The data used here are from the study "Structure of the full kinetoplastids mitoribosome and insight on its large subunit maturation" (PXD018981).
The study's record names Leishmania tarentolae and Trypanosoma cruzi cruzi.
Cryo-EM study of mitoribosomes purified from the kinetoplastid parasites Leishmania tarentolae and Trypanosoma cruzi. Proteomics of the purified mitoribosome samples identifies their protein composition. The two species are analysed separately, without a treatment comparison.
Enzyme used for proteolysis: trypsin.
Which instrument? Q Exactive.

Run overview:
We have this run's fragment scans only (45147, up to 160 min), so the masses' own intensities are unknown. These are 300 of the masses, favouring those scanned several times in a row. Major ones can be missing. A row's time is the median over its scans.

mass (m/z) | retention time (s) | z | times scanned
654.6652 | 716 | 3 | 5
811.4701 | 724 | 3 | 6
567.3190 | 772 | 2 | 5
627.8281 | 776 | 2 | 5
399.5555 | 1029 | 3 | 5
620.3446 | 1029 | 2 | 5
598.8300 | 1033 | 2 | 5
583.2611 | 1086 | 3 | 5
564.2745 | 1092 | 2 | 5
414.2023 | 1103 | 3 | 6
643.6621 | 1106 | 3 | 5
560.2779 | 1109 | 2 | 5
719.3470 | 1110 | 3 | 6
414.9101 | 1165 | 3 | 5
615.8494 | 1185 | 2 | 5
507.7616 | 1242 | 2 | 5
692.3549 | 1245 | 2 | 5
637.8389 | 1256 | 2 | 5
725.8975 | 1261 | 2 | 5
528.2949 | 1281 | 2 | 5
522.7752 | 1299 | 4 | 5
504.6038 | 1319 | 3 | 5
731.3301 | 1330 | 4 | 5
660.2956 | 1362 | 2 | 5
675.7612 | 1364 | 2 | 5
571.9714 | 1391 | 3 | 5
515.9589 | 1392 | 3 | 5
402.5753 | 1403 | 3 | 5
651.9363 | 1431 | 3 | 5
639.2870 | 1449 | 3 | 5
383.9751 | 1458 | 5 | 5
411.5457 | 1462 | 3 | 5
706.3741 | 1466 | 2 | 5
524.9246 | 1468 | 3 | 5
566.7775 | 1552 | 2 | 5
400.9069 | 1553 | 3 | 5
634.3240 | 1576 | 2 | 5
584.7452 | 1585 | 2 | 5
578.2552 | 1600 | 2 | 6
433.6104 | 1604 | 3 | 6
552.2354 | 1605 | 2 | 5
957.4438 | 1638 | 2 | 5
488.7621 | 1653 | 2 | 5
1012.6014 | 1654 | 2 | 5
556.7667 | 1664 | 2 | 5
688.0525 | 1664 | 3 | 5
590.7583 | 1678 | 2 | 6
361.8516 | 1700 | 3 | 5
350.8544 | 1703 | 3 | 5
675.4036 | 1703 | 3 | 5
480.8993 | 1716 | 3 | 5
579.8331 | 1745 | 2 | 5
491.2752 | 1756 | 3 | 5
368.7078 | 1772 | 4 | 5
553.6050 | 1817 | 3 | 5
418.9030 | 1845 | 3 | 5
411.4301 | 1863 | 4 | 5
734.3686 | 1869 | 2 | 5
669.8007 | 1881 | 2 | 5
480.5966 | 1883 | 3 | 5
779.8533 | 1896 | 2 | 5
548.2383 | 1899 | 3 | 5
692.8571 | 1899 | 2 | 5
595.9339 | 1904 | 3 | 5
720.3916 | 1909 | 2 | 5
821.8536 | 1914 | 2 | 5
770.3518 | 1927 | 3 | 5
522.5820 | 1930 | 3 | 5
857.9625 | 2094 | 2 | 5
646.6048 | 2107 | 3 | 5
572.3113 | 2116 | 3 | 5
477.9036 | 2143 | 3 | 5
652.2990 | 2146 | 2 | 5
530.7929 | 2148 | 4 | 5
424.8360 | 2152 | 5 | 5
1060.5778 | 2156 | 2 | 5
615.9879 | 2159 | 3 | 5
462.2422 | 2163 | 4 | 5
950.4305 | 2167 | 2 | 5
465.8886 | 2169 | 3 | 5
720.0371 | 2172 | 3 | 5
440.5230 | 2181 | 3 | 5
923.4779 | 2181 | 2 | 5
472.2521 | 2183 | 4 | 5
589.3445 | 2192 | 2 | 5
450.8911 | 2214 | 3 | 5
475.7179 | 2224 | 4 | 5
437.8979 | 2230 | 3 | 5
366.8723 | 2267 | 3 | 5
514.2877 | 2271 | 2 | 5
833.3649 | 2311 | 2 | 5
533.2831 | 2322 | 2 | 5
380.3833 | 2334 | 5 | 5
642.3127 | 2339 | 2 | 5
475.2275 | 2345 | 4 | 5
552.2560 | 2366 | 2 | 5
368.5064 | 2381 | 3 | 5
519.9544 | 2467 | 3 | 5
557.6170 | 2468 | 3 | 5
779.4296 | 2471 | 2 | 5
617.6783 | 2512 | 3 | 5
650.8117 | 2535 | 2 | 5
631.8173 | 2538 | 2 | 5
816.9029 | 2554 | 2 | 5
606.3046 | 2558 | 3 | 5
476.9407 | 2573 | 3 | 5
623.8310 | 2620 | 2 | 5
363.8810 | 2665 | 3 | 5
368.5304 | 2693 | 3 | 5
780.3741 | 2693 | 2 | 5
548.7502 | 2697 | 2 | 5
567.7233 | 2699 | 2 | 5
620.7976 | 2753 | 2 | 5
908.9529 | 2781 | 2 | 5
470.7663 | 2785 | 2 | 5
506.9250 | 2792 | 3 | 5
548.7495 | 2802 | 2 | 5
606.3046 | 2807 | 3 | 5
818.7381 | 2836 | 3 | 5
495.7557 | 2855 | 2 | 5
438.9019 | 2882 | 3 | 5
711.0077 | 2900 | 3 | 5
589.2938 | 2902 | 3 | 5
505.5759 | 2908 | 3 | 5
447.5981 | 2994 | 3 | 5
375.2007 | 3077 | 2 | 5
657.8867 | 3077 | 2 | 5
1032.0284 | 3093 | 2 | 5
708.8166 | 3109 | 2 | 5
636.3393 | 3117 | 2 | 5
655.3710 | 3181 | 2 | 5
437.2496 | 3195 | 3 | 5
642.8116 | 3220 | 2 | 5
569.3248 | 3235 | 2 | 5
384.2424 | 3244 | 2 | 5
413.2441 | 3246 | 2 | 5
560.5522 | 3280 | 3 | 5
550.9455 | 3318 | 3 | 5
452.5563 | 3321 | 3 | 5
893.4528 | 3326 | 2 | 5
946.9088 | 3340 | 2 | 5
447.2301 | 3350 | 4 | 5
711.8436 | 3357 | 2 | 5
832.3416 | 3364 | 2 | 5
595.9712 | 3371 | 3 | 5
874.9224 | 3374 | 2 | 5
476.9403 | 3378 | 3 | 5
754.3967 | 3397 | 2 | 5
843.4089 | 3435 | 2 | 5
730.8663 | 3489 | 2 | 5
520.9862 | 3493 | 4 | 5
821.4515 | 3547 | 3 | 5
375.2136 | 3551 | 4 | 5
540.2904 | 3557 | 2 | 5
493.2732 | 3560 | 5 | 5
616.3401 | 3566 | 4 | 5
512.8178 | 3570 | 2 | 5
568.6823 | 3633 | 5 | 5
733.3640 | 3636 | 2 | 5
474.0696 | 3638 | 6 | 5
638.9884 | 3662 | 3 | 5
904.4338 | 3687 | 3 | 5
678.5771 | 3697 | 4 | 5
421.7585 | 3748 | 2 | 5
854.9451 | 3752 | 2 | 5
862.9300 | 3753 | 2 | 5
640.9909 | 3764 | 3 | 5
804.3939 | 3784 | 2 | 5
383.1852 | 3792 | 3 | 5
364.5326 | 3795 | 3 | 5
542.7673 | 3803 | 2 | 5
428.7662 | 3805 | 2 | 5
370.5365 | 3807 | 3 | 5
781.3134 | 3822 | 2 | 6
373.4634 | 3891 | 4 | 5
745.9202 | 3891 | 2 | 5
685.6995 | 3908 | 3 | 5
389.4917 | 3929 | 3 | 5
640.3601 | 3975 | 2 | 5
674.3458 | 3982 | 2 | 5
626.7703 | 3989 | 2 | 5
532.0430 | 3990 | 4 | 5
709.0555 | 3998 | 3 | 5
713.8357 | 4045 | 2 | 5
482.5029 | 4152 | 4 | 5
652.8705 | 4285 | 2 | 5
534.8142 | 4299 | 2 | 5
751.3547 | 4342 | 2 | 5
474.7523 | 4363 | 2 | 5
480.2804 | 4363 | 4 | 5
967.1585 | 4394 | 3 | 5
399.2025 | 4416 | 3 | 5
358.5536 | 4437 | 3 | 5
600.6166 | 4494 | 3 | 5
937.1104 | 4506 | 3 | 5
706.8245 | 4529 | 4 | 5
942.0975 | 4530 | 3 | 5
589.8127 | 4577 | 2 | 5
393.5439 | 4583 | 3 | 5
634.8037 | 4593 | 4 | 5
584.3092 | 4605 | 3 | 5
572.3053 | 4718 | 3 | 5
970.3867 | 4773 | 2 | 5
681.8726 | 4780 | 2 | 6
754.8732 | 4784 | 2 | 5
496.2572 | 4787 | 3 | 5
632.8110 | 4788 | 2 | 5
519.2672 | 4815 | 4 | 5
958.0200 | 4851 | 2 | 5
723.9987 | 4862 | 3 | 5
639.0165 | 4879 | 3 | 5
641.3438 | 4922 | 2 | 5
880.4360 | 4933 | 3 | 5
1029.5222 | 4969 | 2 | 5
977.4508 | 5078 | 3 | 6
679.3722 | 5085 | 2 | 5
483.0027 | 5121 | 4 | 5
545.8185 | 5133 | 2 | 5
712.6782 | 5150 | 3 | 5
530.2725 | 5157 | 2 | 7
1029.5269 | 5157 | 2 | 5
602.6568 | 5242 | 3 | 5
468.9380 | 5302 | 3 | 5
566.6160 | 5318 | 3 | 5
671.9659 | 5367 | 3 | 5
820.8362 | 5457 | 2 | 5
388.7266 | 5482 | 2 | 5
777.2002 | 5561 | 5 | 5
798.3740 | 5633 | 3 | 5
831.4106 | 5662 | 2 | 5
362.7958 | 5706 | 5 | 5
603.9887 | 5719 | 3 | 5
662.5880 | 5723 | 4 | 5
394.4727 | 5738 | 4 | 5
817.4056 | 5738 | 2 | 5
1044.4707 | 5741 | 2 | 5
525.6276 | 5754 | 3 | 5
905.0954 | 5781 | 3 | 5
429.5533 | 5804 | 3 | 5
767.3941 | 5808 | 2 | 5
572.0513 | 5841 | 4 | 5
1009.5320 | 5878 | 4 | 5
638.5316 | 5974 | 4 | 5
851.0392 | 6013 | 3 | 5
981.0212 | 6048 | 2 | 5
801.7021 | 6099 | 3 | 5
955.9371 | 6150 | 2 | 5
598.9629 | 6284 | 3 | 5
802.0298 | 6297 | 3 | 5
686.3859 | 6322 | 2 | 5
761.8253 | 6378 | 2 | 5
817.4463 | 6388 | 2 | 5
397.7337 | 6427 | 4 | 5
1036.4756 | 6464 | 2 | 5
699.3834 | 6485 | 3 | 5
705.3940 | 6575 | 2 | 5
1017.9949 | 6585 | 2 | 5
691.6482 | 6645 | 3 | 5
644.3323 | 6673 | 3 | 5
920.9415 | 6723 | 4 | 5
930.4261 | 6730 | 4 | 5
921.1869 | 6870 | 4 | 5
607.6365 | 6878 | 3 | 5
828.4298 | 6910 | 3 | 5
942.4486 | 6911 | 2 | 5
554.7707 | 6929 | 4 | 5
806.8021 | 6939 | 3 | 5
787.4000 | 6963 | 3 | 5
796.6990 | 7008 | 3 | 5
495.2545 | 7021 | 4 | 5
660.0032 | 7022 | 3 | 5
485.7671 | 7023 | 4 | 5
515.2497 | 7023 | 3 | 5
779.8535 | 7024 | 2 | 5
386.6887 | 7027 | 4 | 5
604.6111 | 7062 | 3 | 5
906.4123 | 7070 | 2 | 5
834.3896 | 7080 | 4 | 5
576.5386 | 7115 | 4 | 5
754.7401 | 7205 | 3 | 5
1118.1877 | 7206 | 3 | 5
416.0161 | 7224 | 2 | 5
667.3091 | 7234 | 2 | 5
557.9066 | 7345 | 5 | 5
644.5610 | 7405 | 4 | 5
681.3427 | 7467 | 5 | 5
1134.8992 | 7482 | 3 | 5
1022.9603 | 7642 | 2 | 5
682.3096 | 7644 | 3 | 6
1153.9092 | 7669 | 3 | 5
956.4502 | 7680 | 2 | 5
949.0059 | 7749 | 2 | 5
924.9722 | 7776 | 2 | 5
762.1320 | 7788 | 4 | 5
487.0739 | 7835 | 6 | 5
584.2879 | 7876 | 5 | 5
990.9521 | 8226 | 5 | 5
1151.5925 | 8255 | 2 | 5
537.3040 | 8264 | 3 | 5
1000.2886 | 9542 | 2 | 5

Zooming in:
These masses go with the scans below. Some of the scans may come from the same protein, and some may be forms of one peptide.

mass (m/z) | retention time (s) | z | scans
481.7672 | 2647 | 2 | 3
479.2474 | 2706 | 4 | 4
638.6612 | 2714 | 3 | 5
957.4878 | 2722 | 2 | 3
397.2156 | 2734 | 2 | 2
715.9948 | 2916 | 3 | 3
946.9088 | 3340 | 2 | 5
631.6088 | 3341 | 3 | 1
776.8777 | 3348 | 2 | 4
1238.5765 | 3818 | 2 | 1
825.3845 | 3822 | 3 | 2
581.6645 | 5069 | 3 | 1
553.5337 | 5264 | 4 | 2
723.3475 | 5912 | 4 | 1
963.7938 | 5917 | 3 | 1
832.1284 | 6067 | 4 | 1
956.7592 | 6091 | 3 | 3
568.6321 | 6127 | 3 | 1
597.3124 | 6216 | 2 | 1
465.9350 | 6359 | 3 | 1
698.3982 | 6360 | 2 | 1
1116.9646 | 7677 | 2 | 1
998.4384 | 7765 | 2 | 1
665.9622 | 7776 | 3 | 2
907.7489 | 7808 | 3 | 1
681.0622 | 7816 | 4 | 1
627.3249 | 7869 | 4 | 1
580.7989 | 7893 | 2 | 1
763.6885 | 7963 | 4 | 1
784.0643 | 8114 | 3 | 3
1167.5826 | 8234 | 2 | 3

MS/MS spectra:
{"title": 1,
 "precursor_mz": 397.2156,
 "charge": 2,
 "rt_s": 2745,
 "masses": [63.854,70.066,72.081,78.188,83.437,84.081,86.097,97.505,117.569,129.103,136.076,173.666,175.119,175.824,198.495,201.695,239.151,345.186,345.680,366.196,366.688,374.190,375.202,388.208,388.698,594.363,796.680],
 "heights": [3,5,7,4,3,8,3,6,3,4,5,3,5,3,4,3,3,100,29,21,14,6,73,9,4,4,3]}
Candidate sequences: unidentified

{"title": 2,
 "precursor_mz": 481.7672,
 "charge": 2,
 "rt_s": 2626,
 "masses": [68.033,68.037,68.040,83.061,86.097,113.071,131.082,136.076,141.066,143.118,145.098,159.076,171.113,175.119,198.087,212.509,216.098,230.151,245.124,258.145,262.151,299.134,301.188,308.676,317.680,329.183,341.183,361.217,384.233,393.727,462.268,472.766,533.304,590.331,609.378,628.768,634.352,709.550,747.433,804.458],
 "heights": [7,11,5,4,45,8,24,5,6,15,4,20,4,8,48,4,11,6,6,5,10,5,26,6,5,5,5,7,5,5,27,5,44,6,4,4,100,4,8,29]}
Candidate sequences:
- ASGLTATVSR | 99%
Annotated peaks: 175.119 y1; 262.151 y2; 361.217 y3; 462.268 y4; 533.304 y5; 634.352 y6; 317.680 y6^2; 747.433 y7; 804.458 y8; 159.076 b2; 216.098 b3; 329.183 b4; 245.124 y2-NH3; 308.676 y6-H2O^2; 393.727 y8-H2O^2; 141.066 b2-H2O; 198.087 b3-H2O; 131.082 a2; 301.188 a4; 472.766 p-H2O^2; 143.118 GL-CO internal; 171.113 GL internal; 258.145 SGL internal; 86.097 L/I immonium

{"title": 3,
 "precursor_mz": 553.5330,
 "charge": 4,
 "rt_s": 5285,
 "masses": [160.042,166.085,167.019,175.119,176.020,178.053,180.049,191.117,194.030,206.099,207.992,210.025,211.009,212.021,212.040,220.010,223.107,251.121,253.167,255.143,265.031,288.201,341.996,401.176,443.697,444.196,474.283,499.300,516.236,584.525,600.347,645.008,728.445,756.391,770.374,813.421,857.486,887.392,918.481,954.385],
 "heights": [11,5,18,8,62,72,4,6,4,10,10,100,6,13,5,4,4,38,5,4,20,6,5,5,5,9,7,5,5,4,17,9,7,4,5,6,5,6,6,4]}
Candidate sequences:
- MFPPINHNFQQEKTLNPR | 99%
Annotated peaks: 175.119 y1; 499.300 y4; 600.347 y5; 728.445 y6; 857.486 y7; 756.391 y12^2; 918.481 y15^2; 645.008 y16^3; 255.143 y2-NH3; 251.121 a2

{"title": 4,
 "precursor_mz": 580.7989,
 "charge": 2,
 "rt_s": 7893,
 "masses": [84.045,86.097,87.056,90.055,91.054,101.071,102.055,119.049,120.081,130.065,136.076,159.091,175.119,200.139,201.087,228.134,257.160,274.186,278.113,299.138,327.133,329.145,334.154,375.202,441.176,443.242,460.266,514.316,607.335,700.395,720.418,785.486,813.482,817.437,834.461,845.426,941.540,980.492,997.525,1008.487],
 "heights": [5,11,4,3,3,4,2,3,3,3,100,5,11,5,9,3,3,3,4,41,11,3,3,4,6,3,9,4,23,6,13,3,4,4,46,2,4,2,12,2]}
Candidate sequences:
- YYNIFWVR | 99%
Annotated peaks: 175.119 y1; 274.186 y2; 460.266 y3; 607.335 y4; 720.418 y5; 834.461 y6; 997.525 y7; 327.133 b2; 441.176 b3; 257.160 y2-NH3; 443.242 y3-NH3; 817.437 y6-NH3; 980.492 y7-NH3; 299.138 a2; 200.139 NI-CO internal; 228.134 NI internal; 278.113 YN internal; 334.154 FW internal; 375.202 NIF internal; 86.097 L/I immonium; 87.056 N immonium; 120.081 F immonium; 136.076 Y immonium; 159.091 W immonium
Probably co-isolated: MRILWLQEA, 2+, precursor 580.32. Ions: 90.055 y1; 514.316 b4; 700.395 b5; 813.482 b6; 941.540 b7

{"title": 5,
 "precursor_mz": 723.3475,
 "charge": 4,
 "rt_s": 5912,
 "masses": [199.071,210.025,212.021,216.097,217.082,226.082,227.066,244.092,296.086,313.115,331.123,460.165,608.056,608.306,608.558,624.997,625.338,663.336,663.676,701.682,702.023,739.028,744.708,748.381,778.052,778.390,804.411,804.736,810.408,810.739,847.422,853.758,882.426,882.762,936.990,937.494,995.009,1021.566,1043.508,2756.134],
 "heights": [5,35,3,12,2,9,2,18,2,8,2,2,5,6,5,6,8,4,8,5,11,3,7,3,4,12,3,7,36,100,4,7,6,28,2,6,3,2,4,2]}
Candidate sequences:
- NESEPTQDDTGSLSQERAALRDELAR via the M+2 peak | 90%
Annotated peaks: 936.990 y17^2; 624.997 y17^3; 663.336 y18^3; 701.682 y19^3; 778.052 y21^3; 810.408 y22^3; 882.426 y24^3; 244.092 b2; 331.123 b3; 460.165 b4; 1043.508 y19-NH3^2; 226.082 b2-H2O; 227.066 b2-NH3; 313.115 b3-H2O; 216.097 a2; 663.676 y18^3 iso1; 778.390 y21^3 iso1; 810.739 y22^3 iso1; 882.762 y24^3 iso1; 937.494 y17^2 iso1

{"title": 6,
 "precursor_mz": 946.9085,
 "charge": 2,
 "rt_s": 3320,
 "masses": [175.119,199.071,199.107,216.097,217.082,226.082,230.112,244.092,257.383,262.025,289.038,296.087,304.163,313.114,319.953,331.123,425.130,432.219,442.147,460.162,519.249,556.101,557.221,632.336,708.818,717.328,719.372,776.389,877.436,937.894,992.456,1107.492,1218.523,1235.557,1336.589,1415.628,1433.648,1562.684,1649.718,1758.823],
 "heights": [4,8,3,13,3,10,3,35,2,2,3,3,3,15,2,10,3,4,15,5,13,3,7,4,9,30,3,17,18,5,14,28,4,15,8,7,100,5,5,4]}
Candidate sequences:
- NESEPTQDDTGSLSQER | 99%
Annotated peaks: 175.119 y1; 304.163 y2; 432.219 y3; 519.249 y4; 632.336 y5; 719.372 y6; 776.389 y7; 877.436 y8; 992.456 y9; 1107.492 y10; 1235.557 y11; 1336.589 y12; 1433.648 y13; 717.328 y13^2; 1562.684 y14; 1649.718 y15; 244.092 b2; 331.123 b3; 460.162 b4; 557.221 b5; 1218.523 y11-NH3; 1415.628 y13-H2O; 708.818 y13-NH3^2; 226.082 b2-H2O; 313.114 b3-H2O; 216.097 a2; 937.894 p-H2O^2; 199.071 ES-H2O internal; 199.107 PT internal; 217.082 ES internal; 230.112 TQ internal

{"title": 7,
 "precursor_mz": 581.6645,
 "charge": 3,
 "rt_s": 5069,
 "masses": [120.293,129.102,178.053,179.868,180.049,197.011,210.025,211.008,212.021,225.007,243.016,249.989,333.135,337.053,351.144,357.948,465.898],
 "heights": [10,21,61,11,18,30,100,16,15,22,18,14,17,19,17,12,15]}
Candidate sequences: not identified

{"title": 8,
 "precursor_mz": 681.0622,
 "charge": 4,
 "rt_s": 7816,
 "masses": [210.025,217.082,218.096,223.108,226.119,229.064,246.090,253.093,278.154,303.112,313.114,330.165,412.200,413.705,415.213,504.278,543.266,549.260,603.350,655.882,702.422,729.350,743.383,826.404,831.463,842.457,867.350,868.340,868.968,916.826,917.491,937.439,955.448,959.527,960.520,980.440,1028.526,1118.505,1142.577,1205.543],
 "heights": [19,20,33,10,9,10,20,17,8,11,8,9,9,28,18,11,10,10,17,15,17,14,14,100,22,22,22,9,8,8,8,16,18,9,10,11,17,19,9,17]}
Candidate sequences:
- NMGVAPRFDVWNESYEPWQHMK | 90%
Annotated peaks: 278.154 y2; 415.213 y3; 543.266 y4; 729.350 y5; 826.404 y6; 413.705 y6^2; 955.448 y7; 1118.505 y8; 1205.543 y9; 246.090 b2; 303.112 b3; 937.439 y7-H2O; 229.064 b2-NH3; 218.096 a2; 217.082 ES internal; 412.200 PWQ internal; 549.260 PWQH internal

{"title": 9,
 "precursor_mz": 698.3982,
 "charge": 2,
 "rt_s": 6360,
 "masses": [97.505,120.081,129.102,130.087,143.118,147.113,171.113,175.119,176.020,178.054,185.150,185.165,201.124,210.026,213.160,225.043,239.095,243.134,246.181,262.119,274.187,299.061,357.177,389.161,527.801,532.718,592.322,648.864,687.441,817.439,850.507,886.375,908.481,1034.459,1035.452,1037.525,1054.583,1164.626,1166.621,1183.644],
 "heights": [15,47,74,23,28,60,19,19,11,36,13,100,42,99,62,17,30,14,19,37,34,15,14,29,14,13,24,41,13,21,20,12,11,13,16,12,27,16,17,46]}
Candidate sequences:
- VLEGFYKELAVK | 99%
Annotated peaks: 147.113 y1; 246.181 y2; 687.441 y6; 850.507 y7; 1054.583 y9; 527.801 y9^2; 1183.644 y10; 592.322 y10^2; 648.864 y11^2; 213.160 b2; 129.102 y1-H2O; 130.087 y1-NH3; 1166.621 y10-NH3; 185.165 a2; 143.118 AV-CO internal; 171.113 AV internal; 243.134 LE internal; 120.081 F immonium

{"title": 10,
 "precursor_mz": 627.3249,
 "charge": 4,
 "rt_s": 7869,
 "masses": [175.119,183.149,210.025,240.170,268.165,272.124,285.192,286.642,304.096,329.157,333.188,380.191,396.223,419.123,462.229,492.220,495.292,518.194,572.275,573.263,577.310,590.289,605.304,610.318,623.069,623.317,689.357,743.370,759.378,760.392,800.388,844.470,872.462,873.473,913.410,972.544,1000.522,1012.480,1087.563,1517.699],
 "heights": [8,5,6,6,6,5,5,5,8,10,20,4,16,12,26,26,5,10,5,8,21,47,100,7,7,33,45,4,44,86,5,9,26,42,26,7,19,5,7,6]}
Candidate sequences:
- RGDYIPGIKVDGM[Oxidation]DVLAVQEGTR via the M+1 peak | 99%
Annotated peaks: 175.119 y1; 333.188 y3; 462.229 y4; 590.289 y5; 689.357 y6; 760.392 y7; 873.473 y8; 972.544 y9; 1087.563 y10; 329.157 b3; 492.220 b4; 605.304 b5; 759.378 b7; 380.191 b7^2; 872.462 b8; 572.275 y5-H2O; 573.263 y5-NH3; 286.642 y5-H2O^2; 743.370 y7-NH3; 577.310 a5; 844.470 a8; 268.165 IPG internal; 272.124 VDG internal

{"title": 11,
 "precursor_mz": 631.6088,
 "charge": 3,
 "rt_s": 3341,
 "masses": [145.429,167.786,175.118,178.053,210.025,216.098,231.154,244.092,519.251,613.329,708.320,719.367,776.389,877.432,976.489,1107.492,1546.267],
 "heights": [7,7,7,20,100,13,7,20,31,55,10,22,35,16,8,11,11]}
The same neutral mass as scan 6, in a different charge state and at about the same time. Recurring here: scan 6's b2, y1, y4, y6, y7, y8 and y10.
Candidate sequences:
- NESEPTQDDTGSLSQER | 90%
Annotated peaks: 175.118 y1; 519.251 y4; 719.367 y6; 776.389 y7; 877.432 y8; 1107.492 y10; 244.092 b2; 708.320 y13-H2O^2; 216.098 a2

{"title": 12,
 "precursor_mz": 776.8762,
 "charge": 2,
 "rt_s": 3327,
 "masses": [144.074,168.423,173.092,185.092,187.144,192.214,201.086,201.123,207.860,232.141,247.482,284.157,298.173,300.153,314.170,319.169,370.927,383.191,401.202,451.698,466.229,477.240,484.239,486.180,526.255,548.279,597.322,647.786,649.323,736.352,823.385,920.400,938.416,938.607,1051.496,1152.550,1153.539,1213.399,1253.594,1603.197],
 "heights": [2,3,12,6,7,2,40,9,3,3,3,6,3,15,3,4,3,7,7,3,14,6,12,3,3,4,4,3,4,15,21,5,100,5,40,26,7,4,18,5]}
Candidate sequences: unidentified

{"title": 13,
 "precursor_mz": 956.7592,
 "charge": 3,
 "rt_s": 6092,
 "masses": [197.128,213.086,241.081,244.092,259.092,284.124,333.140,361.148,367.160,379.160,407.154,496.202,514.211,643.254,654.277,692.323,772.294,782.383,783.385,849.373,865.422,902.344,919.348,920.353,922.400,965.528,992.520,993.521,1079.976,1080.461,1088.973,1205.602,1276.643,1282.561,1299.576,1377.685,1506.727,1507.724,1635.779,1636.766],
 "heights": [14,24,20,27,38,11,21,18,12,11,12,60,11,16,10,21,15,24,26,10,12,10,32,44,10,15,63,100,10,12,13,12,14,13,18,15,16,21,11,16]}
Candidate sequences:
- QLHEKSTDDTGSPDWYTGASPVYN[Deamidated]GAA | 55%
Annotated peaks: 333.140 y4; 496.202 y5; 692.323 y7; 1299.576 b12; 849.373 b15^2; 1088.973 b20^2; 1282.561 b12-NH3; 1079.976 b20-H2O^2; 1080.461 b20-NH3^2; 244.092 N[Deamidated]GA internal; 407.154 YN[Deamidated]GA internal

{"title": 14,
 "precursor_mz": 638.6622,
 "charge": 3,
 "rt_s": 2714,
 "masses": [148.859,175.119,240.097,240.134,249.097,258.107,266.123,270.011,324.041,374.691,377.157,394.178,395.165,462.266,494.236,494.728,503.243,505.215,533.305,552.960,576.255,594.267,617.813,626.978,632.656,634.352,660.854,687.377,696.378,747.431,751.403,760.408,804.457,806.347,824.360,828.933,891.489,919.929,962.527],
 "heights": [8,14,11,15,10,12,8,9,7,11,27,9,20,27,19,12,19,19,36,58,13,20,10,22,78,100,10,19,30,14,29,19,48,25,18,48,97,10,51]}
Against scan 2, this peptide measures about 951.44 Da heavier. Shared peaks include scan 2's y1, y4, y5, y6, y7 and y8.
Candidate sequences:
- EQHQATEKASGLTATVSR | 99%
Annotated peaks: 175.119 y1; 462.266 y4; 533.305 y5; 634.352 y6; 747.431 y7; 804.457 y8; 891.489 y9; 962.527 y10; 660.854 y13^2; 696.378 y14^2; 760.408 y15^2; 828.933 y16^2; 552.960 y16^3; 258.107 b2; 395.165 b3; 594.267 b5; 824.360 b7; 687.377 y14-H2O^2; 751.403 y15-H2O^2; 240.097 b2-H2O; 377.157 b3-H2O; 505.215 b4-H2O; 576.255 b5-H2O; 806.347 b7-H2O; 503.243 b9-H2O^2; 632.656 p-H2O^3; 266.123 QH internal

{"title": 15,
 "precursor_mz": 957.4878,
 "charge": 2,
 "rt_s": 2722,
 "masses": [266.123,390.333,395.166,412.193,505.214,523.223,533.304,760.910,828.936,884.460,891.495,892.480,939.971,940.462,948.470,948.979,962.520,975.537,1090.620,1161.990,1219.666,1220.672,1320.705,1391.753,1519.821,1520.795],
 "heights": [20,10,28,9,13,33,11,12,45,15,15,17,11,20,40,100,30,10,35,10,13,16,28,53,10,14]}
Same neutral mass as scan 14, in a different charge state and at about the same time. Recurring here: scan 14's b3, y5, y9, y10 and y16^2.
Candidate sequences:
- EQHQATEKASGLTATVSR | 99%
Annotated peaks: 533.304 y5; 891.495 y9; 962.520 y10; 1090.620 y11; 1219.666 y12; 1320.705 y13; 1391.753 y14; 1519.821 y15; 828.936 y16^2; 395.166 b3; 523.223 b4; 884.460 y17-NH3^2; 505.214 b4-H2O; 948.470 p-H2O^2; 948.979 p-NH3^2; 266.123 QH internal; 1220.672 y12 iso1

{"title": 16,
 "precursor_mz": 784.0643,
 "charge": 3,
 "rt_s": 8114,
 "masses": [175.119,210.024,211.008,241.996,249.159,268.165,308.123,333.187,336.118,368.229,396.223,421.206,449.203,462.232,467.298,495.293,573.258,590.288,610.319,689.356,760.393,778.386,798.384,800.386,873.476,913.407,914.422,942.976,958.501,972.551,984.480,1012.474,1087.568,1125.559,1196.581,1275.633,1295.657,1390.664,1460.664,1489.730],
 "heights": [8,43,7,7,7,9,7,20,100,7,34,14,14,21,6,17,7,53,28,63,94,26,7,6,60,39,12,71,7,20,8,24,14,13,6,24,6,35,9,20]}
Candidate sequences:
- GDYIP[Oxidation]GIKVDGMDVLAVQEGTR via the M+1 peak | 90%
- GDYIPGIKVDGM[Oxidation]DVLAVQEGTR via the M+1 peak | 10%
Same sequence; the site is what is uncertain.
Annotated peaks, assuming the first: 175.119 y1; 333.187 y3; 462.232 y4; 590.288 y5; 689.356 y6; 760.393 y7; 873.476 y8; 972.551 y9; 1087.568 y10; 1275.633 y12; 1390.664 y13; 1489.730 y14; 336.118 b3; 449.203 b4; 573.258 y5-NH3; 308.123 a3; 421.206 a4

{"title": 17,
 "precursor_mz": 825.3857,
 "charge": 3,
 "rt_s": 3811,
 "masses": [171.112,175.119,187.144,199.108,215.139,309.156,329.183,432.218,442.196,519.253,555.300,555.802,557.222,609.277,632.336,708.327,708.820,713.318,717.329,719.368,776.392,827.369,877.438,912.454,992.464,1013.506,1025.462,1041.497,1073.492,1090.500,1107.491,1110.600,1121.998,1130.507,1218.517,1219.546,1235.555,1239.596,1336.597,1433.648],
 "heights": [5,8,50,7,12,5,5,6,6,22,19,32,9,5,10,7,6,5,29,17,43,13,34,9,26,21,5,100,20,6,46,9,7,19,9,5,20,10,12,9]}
Relative to scan 11, this peptide measures about 581.33 Da heavier. The peaks in common include that scan's y1, y4, y6, y7, y8 and y10.
Candidate sequences:
- TLNPRNESEPTQDDTGSLSQER | 99%
Annotated peaks: 175.119 y1; 432.218 y3; 519.253 y4; 632.336 y5; 719.368 y6; 776.392 y7; 877.438 y8; 992.464 y9; 1107.491 y10; 1235.555 y11; 1336.597 y12; 1433.648 y13; 717.329 y13^2; 1073.492 y19^2; 1130.507 y20^2; 215.139 b2; 329.183 b3; 912.454 b8; 1041.497 b9; 1239.596 b11; 1218.517 y11-NH3; 609.277 y11-H2O^2; 708.327 y13-H2O^2; 708.820 y13-NH3^2; 1121.998 y20-NH3^2; 187.144 a2; 1013.506 a9; 171.112 PT-CO internal; 199.108 PT internal; 442.196 PTQD internal; 557.222 PTQDD internal; 713.318 PRNESE internal

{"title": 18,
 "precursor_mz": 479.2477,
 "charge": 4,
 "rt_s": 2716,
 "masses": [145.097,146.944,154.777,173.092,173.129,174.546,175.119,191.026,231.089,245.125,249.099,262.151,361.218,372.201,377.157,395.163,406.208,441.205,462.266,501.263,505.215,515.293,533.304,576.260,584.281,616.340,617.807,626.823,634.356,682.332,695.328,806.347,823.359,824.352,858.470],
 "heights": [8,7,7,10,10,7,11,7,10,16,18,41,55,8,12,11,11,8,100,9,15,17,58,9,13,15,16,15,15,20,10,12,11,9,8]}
Same neutral mass as scan 14, at another charge and at about the same time. Shared peaks include that scan's b3, b7, y1, y4, y5 and y6.
Candidate sequences:
- EQHQATEKASGLTATVSR | 99%
Annotated peaks: 175.119 y1; 262.151 y2; 361.218 y3; 462.266 y4; 533.304 y5; 634.356 y6; 395.163 b3; 824.352 b7; 584.281 b11^2; 245.125 y2-NH3; 515.293 y5-H2O; 616.340 y6-H2O; 377.157 b3-H2O; 505.215 b4-H2O; 576.260 b5-H2O; 806.347 b7-H2O; 682.332 b13-H2O^2; 145.097 AT-CO internal; 173.092 AT internal

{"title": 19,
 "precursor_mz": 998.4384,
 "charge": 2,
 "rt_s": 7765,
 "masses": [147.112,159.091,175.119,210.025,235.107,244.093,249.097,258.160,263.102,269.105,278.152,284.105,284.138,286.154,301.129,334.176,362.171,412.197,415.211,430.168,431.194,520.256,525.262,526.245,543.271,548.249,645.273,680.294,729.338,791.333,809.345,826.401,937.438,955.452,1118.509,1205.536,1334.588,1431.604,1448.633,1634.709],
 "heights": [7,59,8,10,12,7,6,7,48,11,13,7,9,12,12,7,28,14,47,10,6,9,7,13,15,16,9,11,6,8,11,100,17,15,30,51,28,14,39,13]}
Compared with scan 8, this peptide measures about 725.36 Da lighter. Recurring here: scan 8's y2, y3, y4, y6, y7, y8 and y9.
Candidate sequences:
- FDVWNESYEPWQHMK | 99%
Annotated peaks: 147.112 y1; 278.152 y2; 415.211 y3; 543.271 y4; 826.401 y6; 955.452 y7; 1118.509 y8; 1205.536 y9; 1334.588 y10; 1448.633 y11; 1634.709 y12; 263.102 b2; 362.171 b3; 548.249 b4; 791.333 b6; 525.262 y4-H2O; 526.245 y4-NH3; 937.438 y7-H2O; 1431.604 y11-NH3; 809.345 y12-NH3^2; 645.273 b5-NH3; 235.107 a2; 334.176 a3; 520.256 a4; 244.093 NE internal; 258.160 VW-CO internal; 269.105 HM internal; 284.138 PW internal; 286.154 VW internal; 301.129 WN internal; 412.197 PWQ internal; 430.168 WNE internal; 680.294 PWQHM internal; 159.091 W immonium

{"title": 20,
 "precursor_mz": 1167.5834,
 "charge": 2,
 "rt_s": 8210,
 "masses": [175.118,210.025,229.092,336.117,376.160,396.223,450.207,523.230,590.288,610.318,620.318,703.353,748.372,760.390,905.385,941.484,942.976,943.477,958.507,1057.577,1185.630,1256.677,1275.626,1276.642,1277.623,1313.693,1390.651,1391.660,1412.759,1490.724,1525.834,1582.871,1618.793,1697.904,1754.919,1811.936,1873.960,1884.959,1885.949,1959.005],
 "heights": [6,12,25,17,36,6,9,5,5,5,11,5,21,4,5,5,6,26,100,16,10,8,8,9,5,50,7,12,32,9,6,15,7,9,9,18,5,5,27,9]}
Candidate sequences: no confident match

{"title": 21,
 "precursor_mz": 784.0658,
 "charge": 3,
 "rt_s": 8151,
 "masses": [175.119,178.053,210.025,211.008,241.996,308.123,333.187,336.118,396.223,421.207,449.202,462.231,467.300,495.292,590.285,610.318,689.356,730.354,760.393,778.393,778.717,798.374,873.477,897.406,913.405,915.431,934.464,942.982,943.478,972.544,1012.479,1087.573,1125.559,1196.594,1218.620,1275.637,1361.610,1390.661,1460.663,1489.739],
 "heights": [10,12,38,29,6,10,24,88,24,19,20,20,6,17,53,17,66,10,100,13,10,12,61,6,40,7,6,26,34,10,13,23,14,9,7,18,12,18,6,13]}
Candidate sequences:
- GDYIP[Oxidation]GIKVDGMDVLAVQEGTR via the M+1 peak | 90%
- GDYIPGIKVDGM[Oxidation]DVLAVQEGTR via the M+1 peak | 10%
Same sequence; the site is what is uncertain.
Annotated peaks, assuming the first: 175.119 y1; 333.187 y3; 462.231 y4; 590.285 y5; 689.356 y6; 760.393 y7; 873.477 y8; 972.544 y9; 1087.573 y10; 1218.620 y11; 1275.637 y12; 1390.661 y13; 1489.739 y14; 336.118 b3; 449.202 b4; 308.123 a3; 421.207 a4

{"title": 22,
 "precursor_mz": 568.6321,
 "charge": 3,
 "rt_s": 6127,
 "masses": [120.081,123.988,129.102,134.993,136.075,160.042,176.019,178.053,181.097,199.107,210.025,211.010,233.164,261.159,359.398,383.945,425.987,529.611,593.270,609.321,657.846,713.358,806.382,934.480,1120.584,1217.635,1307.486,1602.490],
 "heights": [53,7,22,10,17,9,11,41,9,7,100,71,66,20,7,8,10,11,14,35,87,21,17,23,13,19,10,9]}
Candidate sequences:
- FIEPPSVKNVEASMR | 99%
Annotated peaks: 593.270 y5; 806.382 y7; 934.480 y8; 1120.584 y10; 1217.635 y11; 609.321 y11^2; 657.846 y12^2; 261.159 b2; 713.358 y13-H2O^2; 233.164 a2; 120.081 F immonium

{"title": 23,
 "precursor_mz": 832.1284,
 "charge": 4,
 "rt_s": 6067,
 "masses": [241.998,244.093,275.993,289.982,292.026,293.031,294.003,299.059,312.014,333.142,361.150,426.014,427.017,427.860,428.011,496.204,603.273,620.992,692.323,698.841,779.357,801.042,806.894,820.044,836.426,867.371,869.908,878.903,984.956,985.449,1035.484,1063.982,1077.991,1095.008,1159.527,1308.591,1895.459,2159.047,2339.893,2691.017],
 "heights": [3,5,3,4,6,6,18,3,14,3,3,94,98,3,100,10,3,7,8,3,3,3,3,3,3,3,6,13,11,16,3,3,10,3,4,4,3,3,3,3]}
Candidate sequences:
- DSVRQLHEKSTDDTGSPDWYTGASPVYN[Deamidated]GAA | 85%
Annotated peaks: 333.142 y4; 496.204 y5; 692.323 y7; 779.357 y8; 836.426 b7; 698.841 b12^2; 806.894 b14^2; 878.903 b16^2; 984.956 b18^2; 1077.991 b19^2; 1159.527 b20^2; 869.908 b16-H2O^2; 1308.591 b24-H2O^2; 985.449 b18^2 iso1

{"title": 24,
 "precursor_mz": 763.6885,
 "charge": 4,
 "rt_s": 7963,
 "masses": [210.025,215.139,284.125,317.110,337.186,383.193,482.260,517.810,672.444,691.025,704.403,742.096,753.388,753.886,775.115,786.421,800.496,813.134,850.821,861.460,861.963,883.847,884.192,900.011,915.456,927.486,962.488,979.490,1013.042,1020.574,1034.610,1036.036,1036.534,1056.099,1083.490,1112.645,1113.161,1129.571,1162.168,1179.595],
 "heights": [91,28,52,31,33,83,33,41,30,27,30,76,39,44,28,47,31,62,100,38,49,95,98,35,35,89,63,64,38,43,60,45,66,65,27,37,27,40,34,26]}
Candidate sequences:
- EATVVLNVLAQLHREQLTPHQVTLLAR via the M+2 peak | 85%
Annotated peaks: 672.444 y6; 800.496 y7; 1034.610 y9; 517.810 y9^2; 900.011 y15^2; 1020.574 y17^2; 1056.099 y18^2; 704.403 y18^3; 1112.645 y19^2; 742.096 y19^3; 1162.168 y20^2; 775.115 y20^3; 813.134 y21^3; 850.821 y22^3; 883.847 y23^3; 284.125 b3-H2O; 383.193 b4-H2O; 482.260 b5-H2O; 215.139 LT internal

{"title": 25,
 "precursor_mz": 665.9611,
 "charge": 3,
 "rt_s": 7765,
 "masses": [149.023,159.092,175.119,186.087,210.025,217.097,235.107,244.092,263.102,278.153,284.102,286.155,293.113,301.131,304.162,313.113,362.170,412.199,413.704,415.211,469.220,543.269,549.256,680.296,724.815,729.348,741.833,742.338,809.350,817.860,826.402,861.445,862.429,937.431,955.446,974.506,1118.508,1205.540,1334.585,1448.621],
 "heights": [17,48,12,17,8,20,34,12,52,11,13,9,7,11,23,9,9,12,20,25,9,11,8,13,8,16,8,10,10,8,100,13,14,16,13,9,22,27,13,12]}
The same neutral mass as scan 19, in a different charge state and at about the same time. Recurring here: that scan's y3, y4, y6, y7, y8, y9, y10 and y11.
Candidate sequences:
- FDVWNESYEPWQHMK | 99%
Annotated peaks: 278.153 y2; 415.211 y3; 543.269 y4; 729.348 y5; 826.402 y6; 413.704 y6^2; 955.446 y7; 1118.508 y8; 1205.540 y9; 1334.585 y10; 1448.621 y11; 724.815 y11^2; 817.860 y12^2; 263.102 b2; 362.170 b3; 937.431 y7-H2O; 469.220 y7-H2O^2; 809.350 y12-NH3^2; 235.107 a2; 244.092 NE internal; 286.155 VW internal; 293.113 YE internal; 301.131 WN internal; 412.199 PWQ internal; 549.256 PWQH internal; 680.296 PWQHM internal; 159.092 W immonium

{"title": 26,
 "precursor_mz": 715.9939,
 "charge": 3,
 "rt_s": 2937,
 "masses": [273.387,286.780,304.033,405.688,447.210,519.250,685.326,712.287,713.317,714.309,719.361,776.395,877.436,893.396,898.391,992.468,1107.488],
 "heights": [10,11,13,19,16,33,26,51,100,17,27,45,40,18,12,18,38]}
Against scan 11, the neutral mass is about 253.16 Da heavier. The peaks in common include that scan's y4, y6, y7, y8 and y10.
Candidate sequences:
- PRNESEPTQDDTGSLSQER | 90%
Annotated peaks: 519.250 y4; 719.361 y6; 776.395 y7; 877.436 y8; 992.468 y9; 1107.488 y10; 713.317 b6; 405.688 b7^2; 714.309 b13^2; 893.396 b8-H2O; 447.210 b8-H2O^2; 685.326 a6

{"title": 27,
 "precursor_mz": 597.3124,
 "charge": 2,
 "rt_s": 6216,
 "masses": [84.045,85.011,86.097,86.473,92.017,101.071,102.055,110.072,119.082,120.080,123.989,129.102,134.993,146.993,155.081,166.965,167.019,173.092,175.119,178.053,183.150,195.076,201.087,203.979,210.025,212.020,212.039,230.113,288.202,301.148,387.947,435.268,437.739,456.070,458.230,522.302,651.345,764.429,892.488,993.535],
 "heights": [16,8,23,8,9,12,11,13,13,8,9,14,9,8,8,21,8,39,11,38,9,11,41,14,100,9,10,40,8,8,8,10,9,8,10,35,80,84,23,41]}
Candidate sequences:
- AETQIESFLR | 99%
Annotated peaks: 175.119 y1; 288.202 y2; 435.268 y3; 522.302 y4; 651.345 y5; 764.429 y6; 892.488 y7; 993.535 y8; 201.087 b2; 437.739 y7-H2O^2; 173.092 a2; 230.113 TQ internal; 84.045 E-H2O immonium; 86.097 L/I immonium; 101.071 Q immonium; 102.055 E immonium; 120.080 F immonium

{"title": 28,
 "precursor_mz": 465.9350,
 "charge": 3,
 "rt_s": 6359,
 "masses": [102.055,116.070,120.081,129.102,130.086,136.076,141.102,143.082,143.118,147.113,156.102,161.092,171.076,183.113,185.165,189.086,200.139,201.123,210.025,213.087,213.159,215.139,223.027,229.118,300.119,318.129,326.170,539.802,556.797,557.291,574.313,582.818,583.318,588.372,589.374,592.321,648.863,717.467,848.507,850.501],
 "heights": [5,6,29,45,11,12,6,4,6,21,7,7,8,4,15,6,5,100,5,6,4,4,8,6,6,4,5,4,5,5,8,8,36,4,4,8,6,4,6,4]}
Same neutral mass as scan 9, in a different charge state and at about the same time. The peaks in common include that scan's b2, y1, y7, y10^2 and y11^2.
Candidate sequences:
- VLEGFYKELAVK | 90%
Annotated peaks: 147.113 y1; 850.501 y7; 592.321 y10^2; 648.863 y11^2; 213.159 b2; 129.102 y1-H2O; 130.086 y1-NH3; 583.318 y10-H2O^2; 185.165 a2; 102.055 E immonium; 120.081 F immonium; 136.076 Y immonium

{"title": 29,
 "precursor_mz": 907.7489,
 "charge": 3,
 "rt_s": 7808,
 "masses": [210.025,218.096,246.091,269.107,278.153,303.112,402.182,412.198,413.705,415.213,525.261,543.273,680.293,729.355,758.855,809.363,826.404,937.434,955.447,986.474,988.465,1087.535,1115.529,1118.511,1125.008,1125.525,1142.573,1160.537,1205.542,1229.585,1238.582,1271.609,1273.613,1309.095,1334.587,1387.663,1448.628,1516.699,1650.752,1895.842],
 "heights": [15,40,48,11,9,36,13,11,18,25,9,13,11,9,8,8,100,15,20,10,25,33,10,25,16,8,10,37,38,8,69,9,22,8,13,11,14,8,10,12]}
The same neutral mass as scan 8, in a different charge state and at about the same time. The peaks in common include that scan's y3, y4, y5, y6, y6^2, y7, y8 and y9.
Candidate sequences:
- NMGVAPRFDVWNESYEPWQHMK | 99%
Annotated peaks: 278.153 y2; 415.213 y3; 543.273 y4; 729.355 y5; 826.404 y6; 413.705 y6^2; 955.447 y7; 1118.511 y8; 1205.542 y9; 1334.587 y10; 1448.628 y11; 1125.008 y17^2; 1160.537 y18^2; 1238.582 y20^2; 246.091 b2; 303.112 b3; 402.182 b4; 988.465 b9; 1087.535 b10; 1273.613 b11; 1387.663 b12; 1516.699 b13; 758.855 b13^2; 1895.842 b16; 525.261 y4-H2O; 937.434 y7-H2O; 1229.585 y20-H2O^2; 218.096 a2; 269.107 HM internal; 412.198 PWQ internal; 680.293 PWQHM internal

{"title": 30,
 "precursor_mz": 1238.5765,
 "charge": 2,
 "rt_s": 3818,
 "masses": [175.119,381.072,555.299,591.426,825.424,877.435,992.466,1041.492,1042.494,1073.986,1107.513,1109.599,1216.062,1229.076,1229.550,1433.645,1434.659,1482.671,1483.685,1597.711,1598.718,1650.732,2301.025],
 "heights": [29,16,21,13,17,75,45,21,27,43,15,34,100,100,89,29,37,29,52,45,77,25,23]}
Candidate sequences:
- TLNPRNESEPTQDDTGSLSQER via the M+2 peak | 90%
Annotated peaks: 175.119 y1; 877.435 y8; 992.466 y9; 1107.513 y10; 1433.645 y13; 825.424 b7; 1041.492 b9; 1482.671 b13; 1597.711 b14; 1229.076 p-NH3^2; 1042.494 b9 iso1; 1434.659 y13 iso1; 1483.685 b13 iso1; 1598.718 b14 iso1

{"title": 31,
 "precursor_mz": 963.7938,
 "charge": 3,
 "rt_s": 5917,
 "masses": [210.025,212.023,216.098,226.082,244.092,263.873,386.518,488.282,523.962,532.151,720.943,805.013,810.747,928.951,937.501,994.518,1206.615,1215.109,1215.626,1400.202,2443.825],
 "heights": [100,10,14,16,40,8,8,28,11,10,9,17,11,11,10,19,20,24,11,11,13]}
Candidate sequences:
- NESEPTQDDTGSLSQERAALRDELAR via the M+1 peak | 60%
Annotated peaks: 488.282 y4; 994.518 y18^2; 1215.109 y22^2; 244.092 b2; 1206.615 y22-NH3^2; 226.082 b2-H2O; 216.098 a2

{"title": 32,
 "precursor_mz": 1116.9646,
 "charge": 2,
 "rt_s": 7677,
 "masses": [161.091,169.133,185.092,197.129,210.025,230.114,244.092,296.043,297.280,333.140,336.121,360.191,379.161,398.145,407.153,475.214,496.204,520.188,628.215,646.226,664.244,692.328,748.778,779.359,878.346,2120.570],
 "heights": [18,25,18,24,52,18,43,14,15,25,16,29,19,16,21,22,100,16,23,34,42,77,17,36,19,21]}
Compared with scan 23, the neutral mass is about 1092.57 Da lighter. The peaks in common include scan 23's y4, y5, y7 and y8.
Candidate sequences:
- STDDTGSPDWYTGASPVYN[Deamidated]GAA | 85%
Annotated peaks: 161.091 y2; 333.140 y4; 496.204 y5; 692.328 y7; 779.359 y8; 520.188 b5; 664.244 b7; 646.226 b7-H2O; 169.133 PV-CO internal; 185.092 SP internal; 197.129 PV internal; 230.114 TGA internal; 244.092 N[Deamidated]GA internal; 336.121 YN[Deamidated]G internal; 360.191 PVY internal; 407.153 YN[Deamidated]GA internal

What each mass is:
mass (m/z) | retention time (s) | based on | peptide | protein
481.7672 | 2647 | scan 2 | ASGLTATVSR | Uncharacterized protein (A0A2V2W7J2)
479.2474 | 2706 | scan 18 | EQHQATEKASGLTATVSR | Uncharacterized protein (A0A2V2W7J2)
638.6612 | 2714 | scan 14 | EQHQATEKASGLTATVSR | Uncharacterized protein (A0A2V2W7J2)
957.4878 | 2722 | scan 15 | EQHQATEKASGLTATVSR | Uncharacterized protein (A0A2V2W7J2)
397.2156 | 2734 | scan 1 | no label | -
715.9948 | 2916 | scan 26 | PRNESEPTQDDTGSLSQER | Uncharacterized protein (A0A2V2W7J2)
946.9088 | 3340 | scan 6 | NESEPTQDDTGSLSQER | Uncharacterized protein (A0A2V2W7J2)
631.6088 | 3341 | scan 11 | NESEPTQDDTGSLSQER | Uncharacterized protein (A0A2V2W7J2)
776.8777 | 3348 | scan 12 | no label | -
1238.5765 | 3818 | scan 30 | TLNPRNESEPTQDDTGSLSQER via the M+2 peak | Uncharacterized protein (A0A2V2W7J2)
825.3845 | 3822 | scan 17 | TLNPRNESEPTQDDTGSLSQER | Uncharacterized protein (A0A2V2W7J2)
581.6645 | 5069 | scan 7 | no label | -
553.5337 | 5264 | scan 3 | MFPPINHNFQQEKTLNPR | Uncharacterized protein (A0A2V2W7J2)
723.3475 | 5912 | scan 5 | NESEPTQDDTGSLSQERAALRDELAR via the M+2 peak | Uncharacterized protein (A0A2V2W7J2)
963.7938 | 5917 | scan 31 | NESEPTQDDTGSLSQERAALRDELAR via the M+1 peak (uncertain) | Uncharacterized protein (A0A2V2W7J2), if the peptide is right
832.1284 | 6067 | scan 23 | DSVRQLHEKSTDDTGSPDWYTGASPVYN[Deamidated]GAA | Uncharacterized protein (A0A2V2W7J2)
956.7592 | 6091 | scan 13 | QLHEKSTDDTGSPDWYTGASPVYN[Deamidated]GAA (uncertain) | Uncharacterized protein (A0A2V2W7J2), if the peptide is right
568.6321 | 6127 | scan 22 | FIEPPSVKNVEASMR | RNA helicase (A0A2V2VKV3)
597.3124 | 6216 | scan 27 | AETQIESFLR | RNA helicase (A0A2V2VKV3)
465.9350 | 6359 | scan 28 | VLEGFYKELAVK | Uncharacterized protein (A0A2V2W7J2)
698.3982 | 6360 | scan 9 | VLEGFYKELAVK | Uncharacterized protein (A0A2V2W7J2)
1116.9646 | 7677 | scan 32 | STDDTGSPDWYTGASPVYN[Deamidated]GAA | Uncharacterized protein (A0A2V2W7J2)
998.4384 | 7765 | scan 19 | FDVWNESYEPWQHMK | Uncharacterized protein (A0A2V2W7J2)
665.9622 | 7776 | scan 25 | FDVWNESYEPWQHMK | Uncharacterized protein (A0A2V2W7J2)
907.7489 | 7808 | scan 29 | NMGVAPRFDVWNESYEPWQHMK | Uncharacterized protein (A0A2V2W7J2)
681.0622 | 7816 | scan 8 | NMGVAPRFDVWNESYEPWQHMK | Uncharacterized protein (A0A2V2W7J2)
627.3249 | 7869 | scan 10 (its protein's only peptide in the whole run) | RGDYIPGIKVDGM[Oxidation]DVLAVQEGTR via the M+1 peak | pyruvate dehydrogenase (acetyl-transferring) (A0A640KF87) (rests on one peptide)
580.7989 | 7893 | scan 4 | YYNIFWVR | Uncharacterized protein (A0A2V2W7J2)
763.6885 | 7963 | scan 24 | EATVVLNVLAQLHREQLTPHQVTLLAR via the M+2 peak | Uncharacterized protein (A0A2V2W7J2)
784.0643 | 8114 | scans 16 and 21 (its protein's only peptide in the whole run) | GDYIP[Oxidation]GIKVDGMDVLAVQEGTR via the M+1 peak (site uncertain) | pyruvate dehydrogenase (acetyl-transferring) (A0A640KF87) (rests on one peptide)
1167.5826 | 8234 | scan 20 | no label | -

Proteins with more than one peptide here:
- Scans 2, 3, 4, 5, 6, 8, 9, 11, 14, 15, 17, 18, 19, 23, 24, 25, 26, 28, 29, 30 and 32: 14 peptides of Uncharacterized protein (C3747_146g95, A0A2V2W7J2, Trypanosoma cruzi). These scans cover residues 14-35, 57-100, 112-119, 146-157, 179-223 and 278-308 of its 308 residues. Scans 13 and 31 may belong here too.
- Scans 10, 16 and 21: 2 peptides of pyruvate dehydrogenase (acetyl-transferring) (LtaPh_1813400, A0A640KF87, Leishmania tarentolae). These scans cover residues 236-258 of its 378 residues.
- Scans 22 and 27: 2 peptides of RNA helicase (C4B63_20g41, A0A2V2VKV3, Trypanosoma cruzi). These scans cover residues 69-78 and 982-996 of its 1399 residues.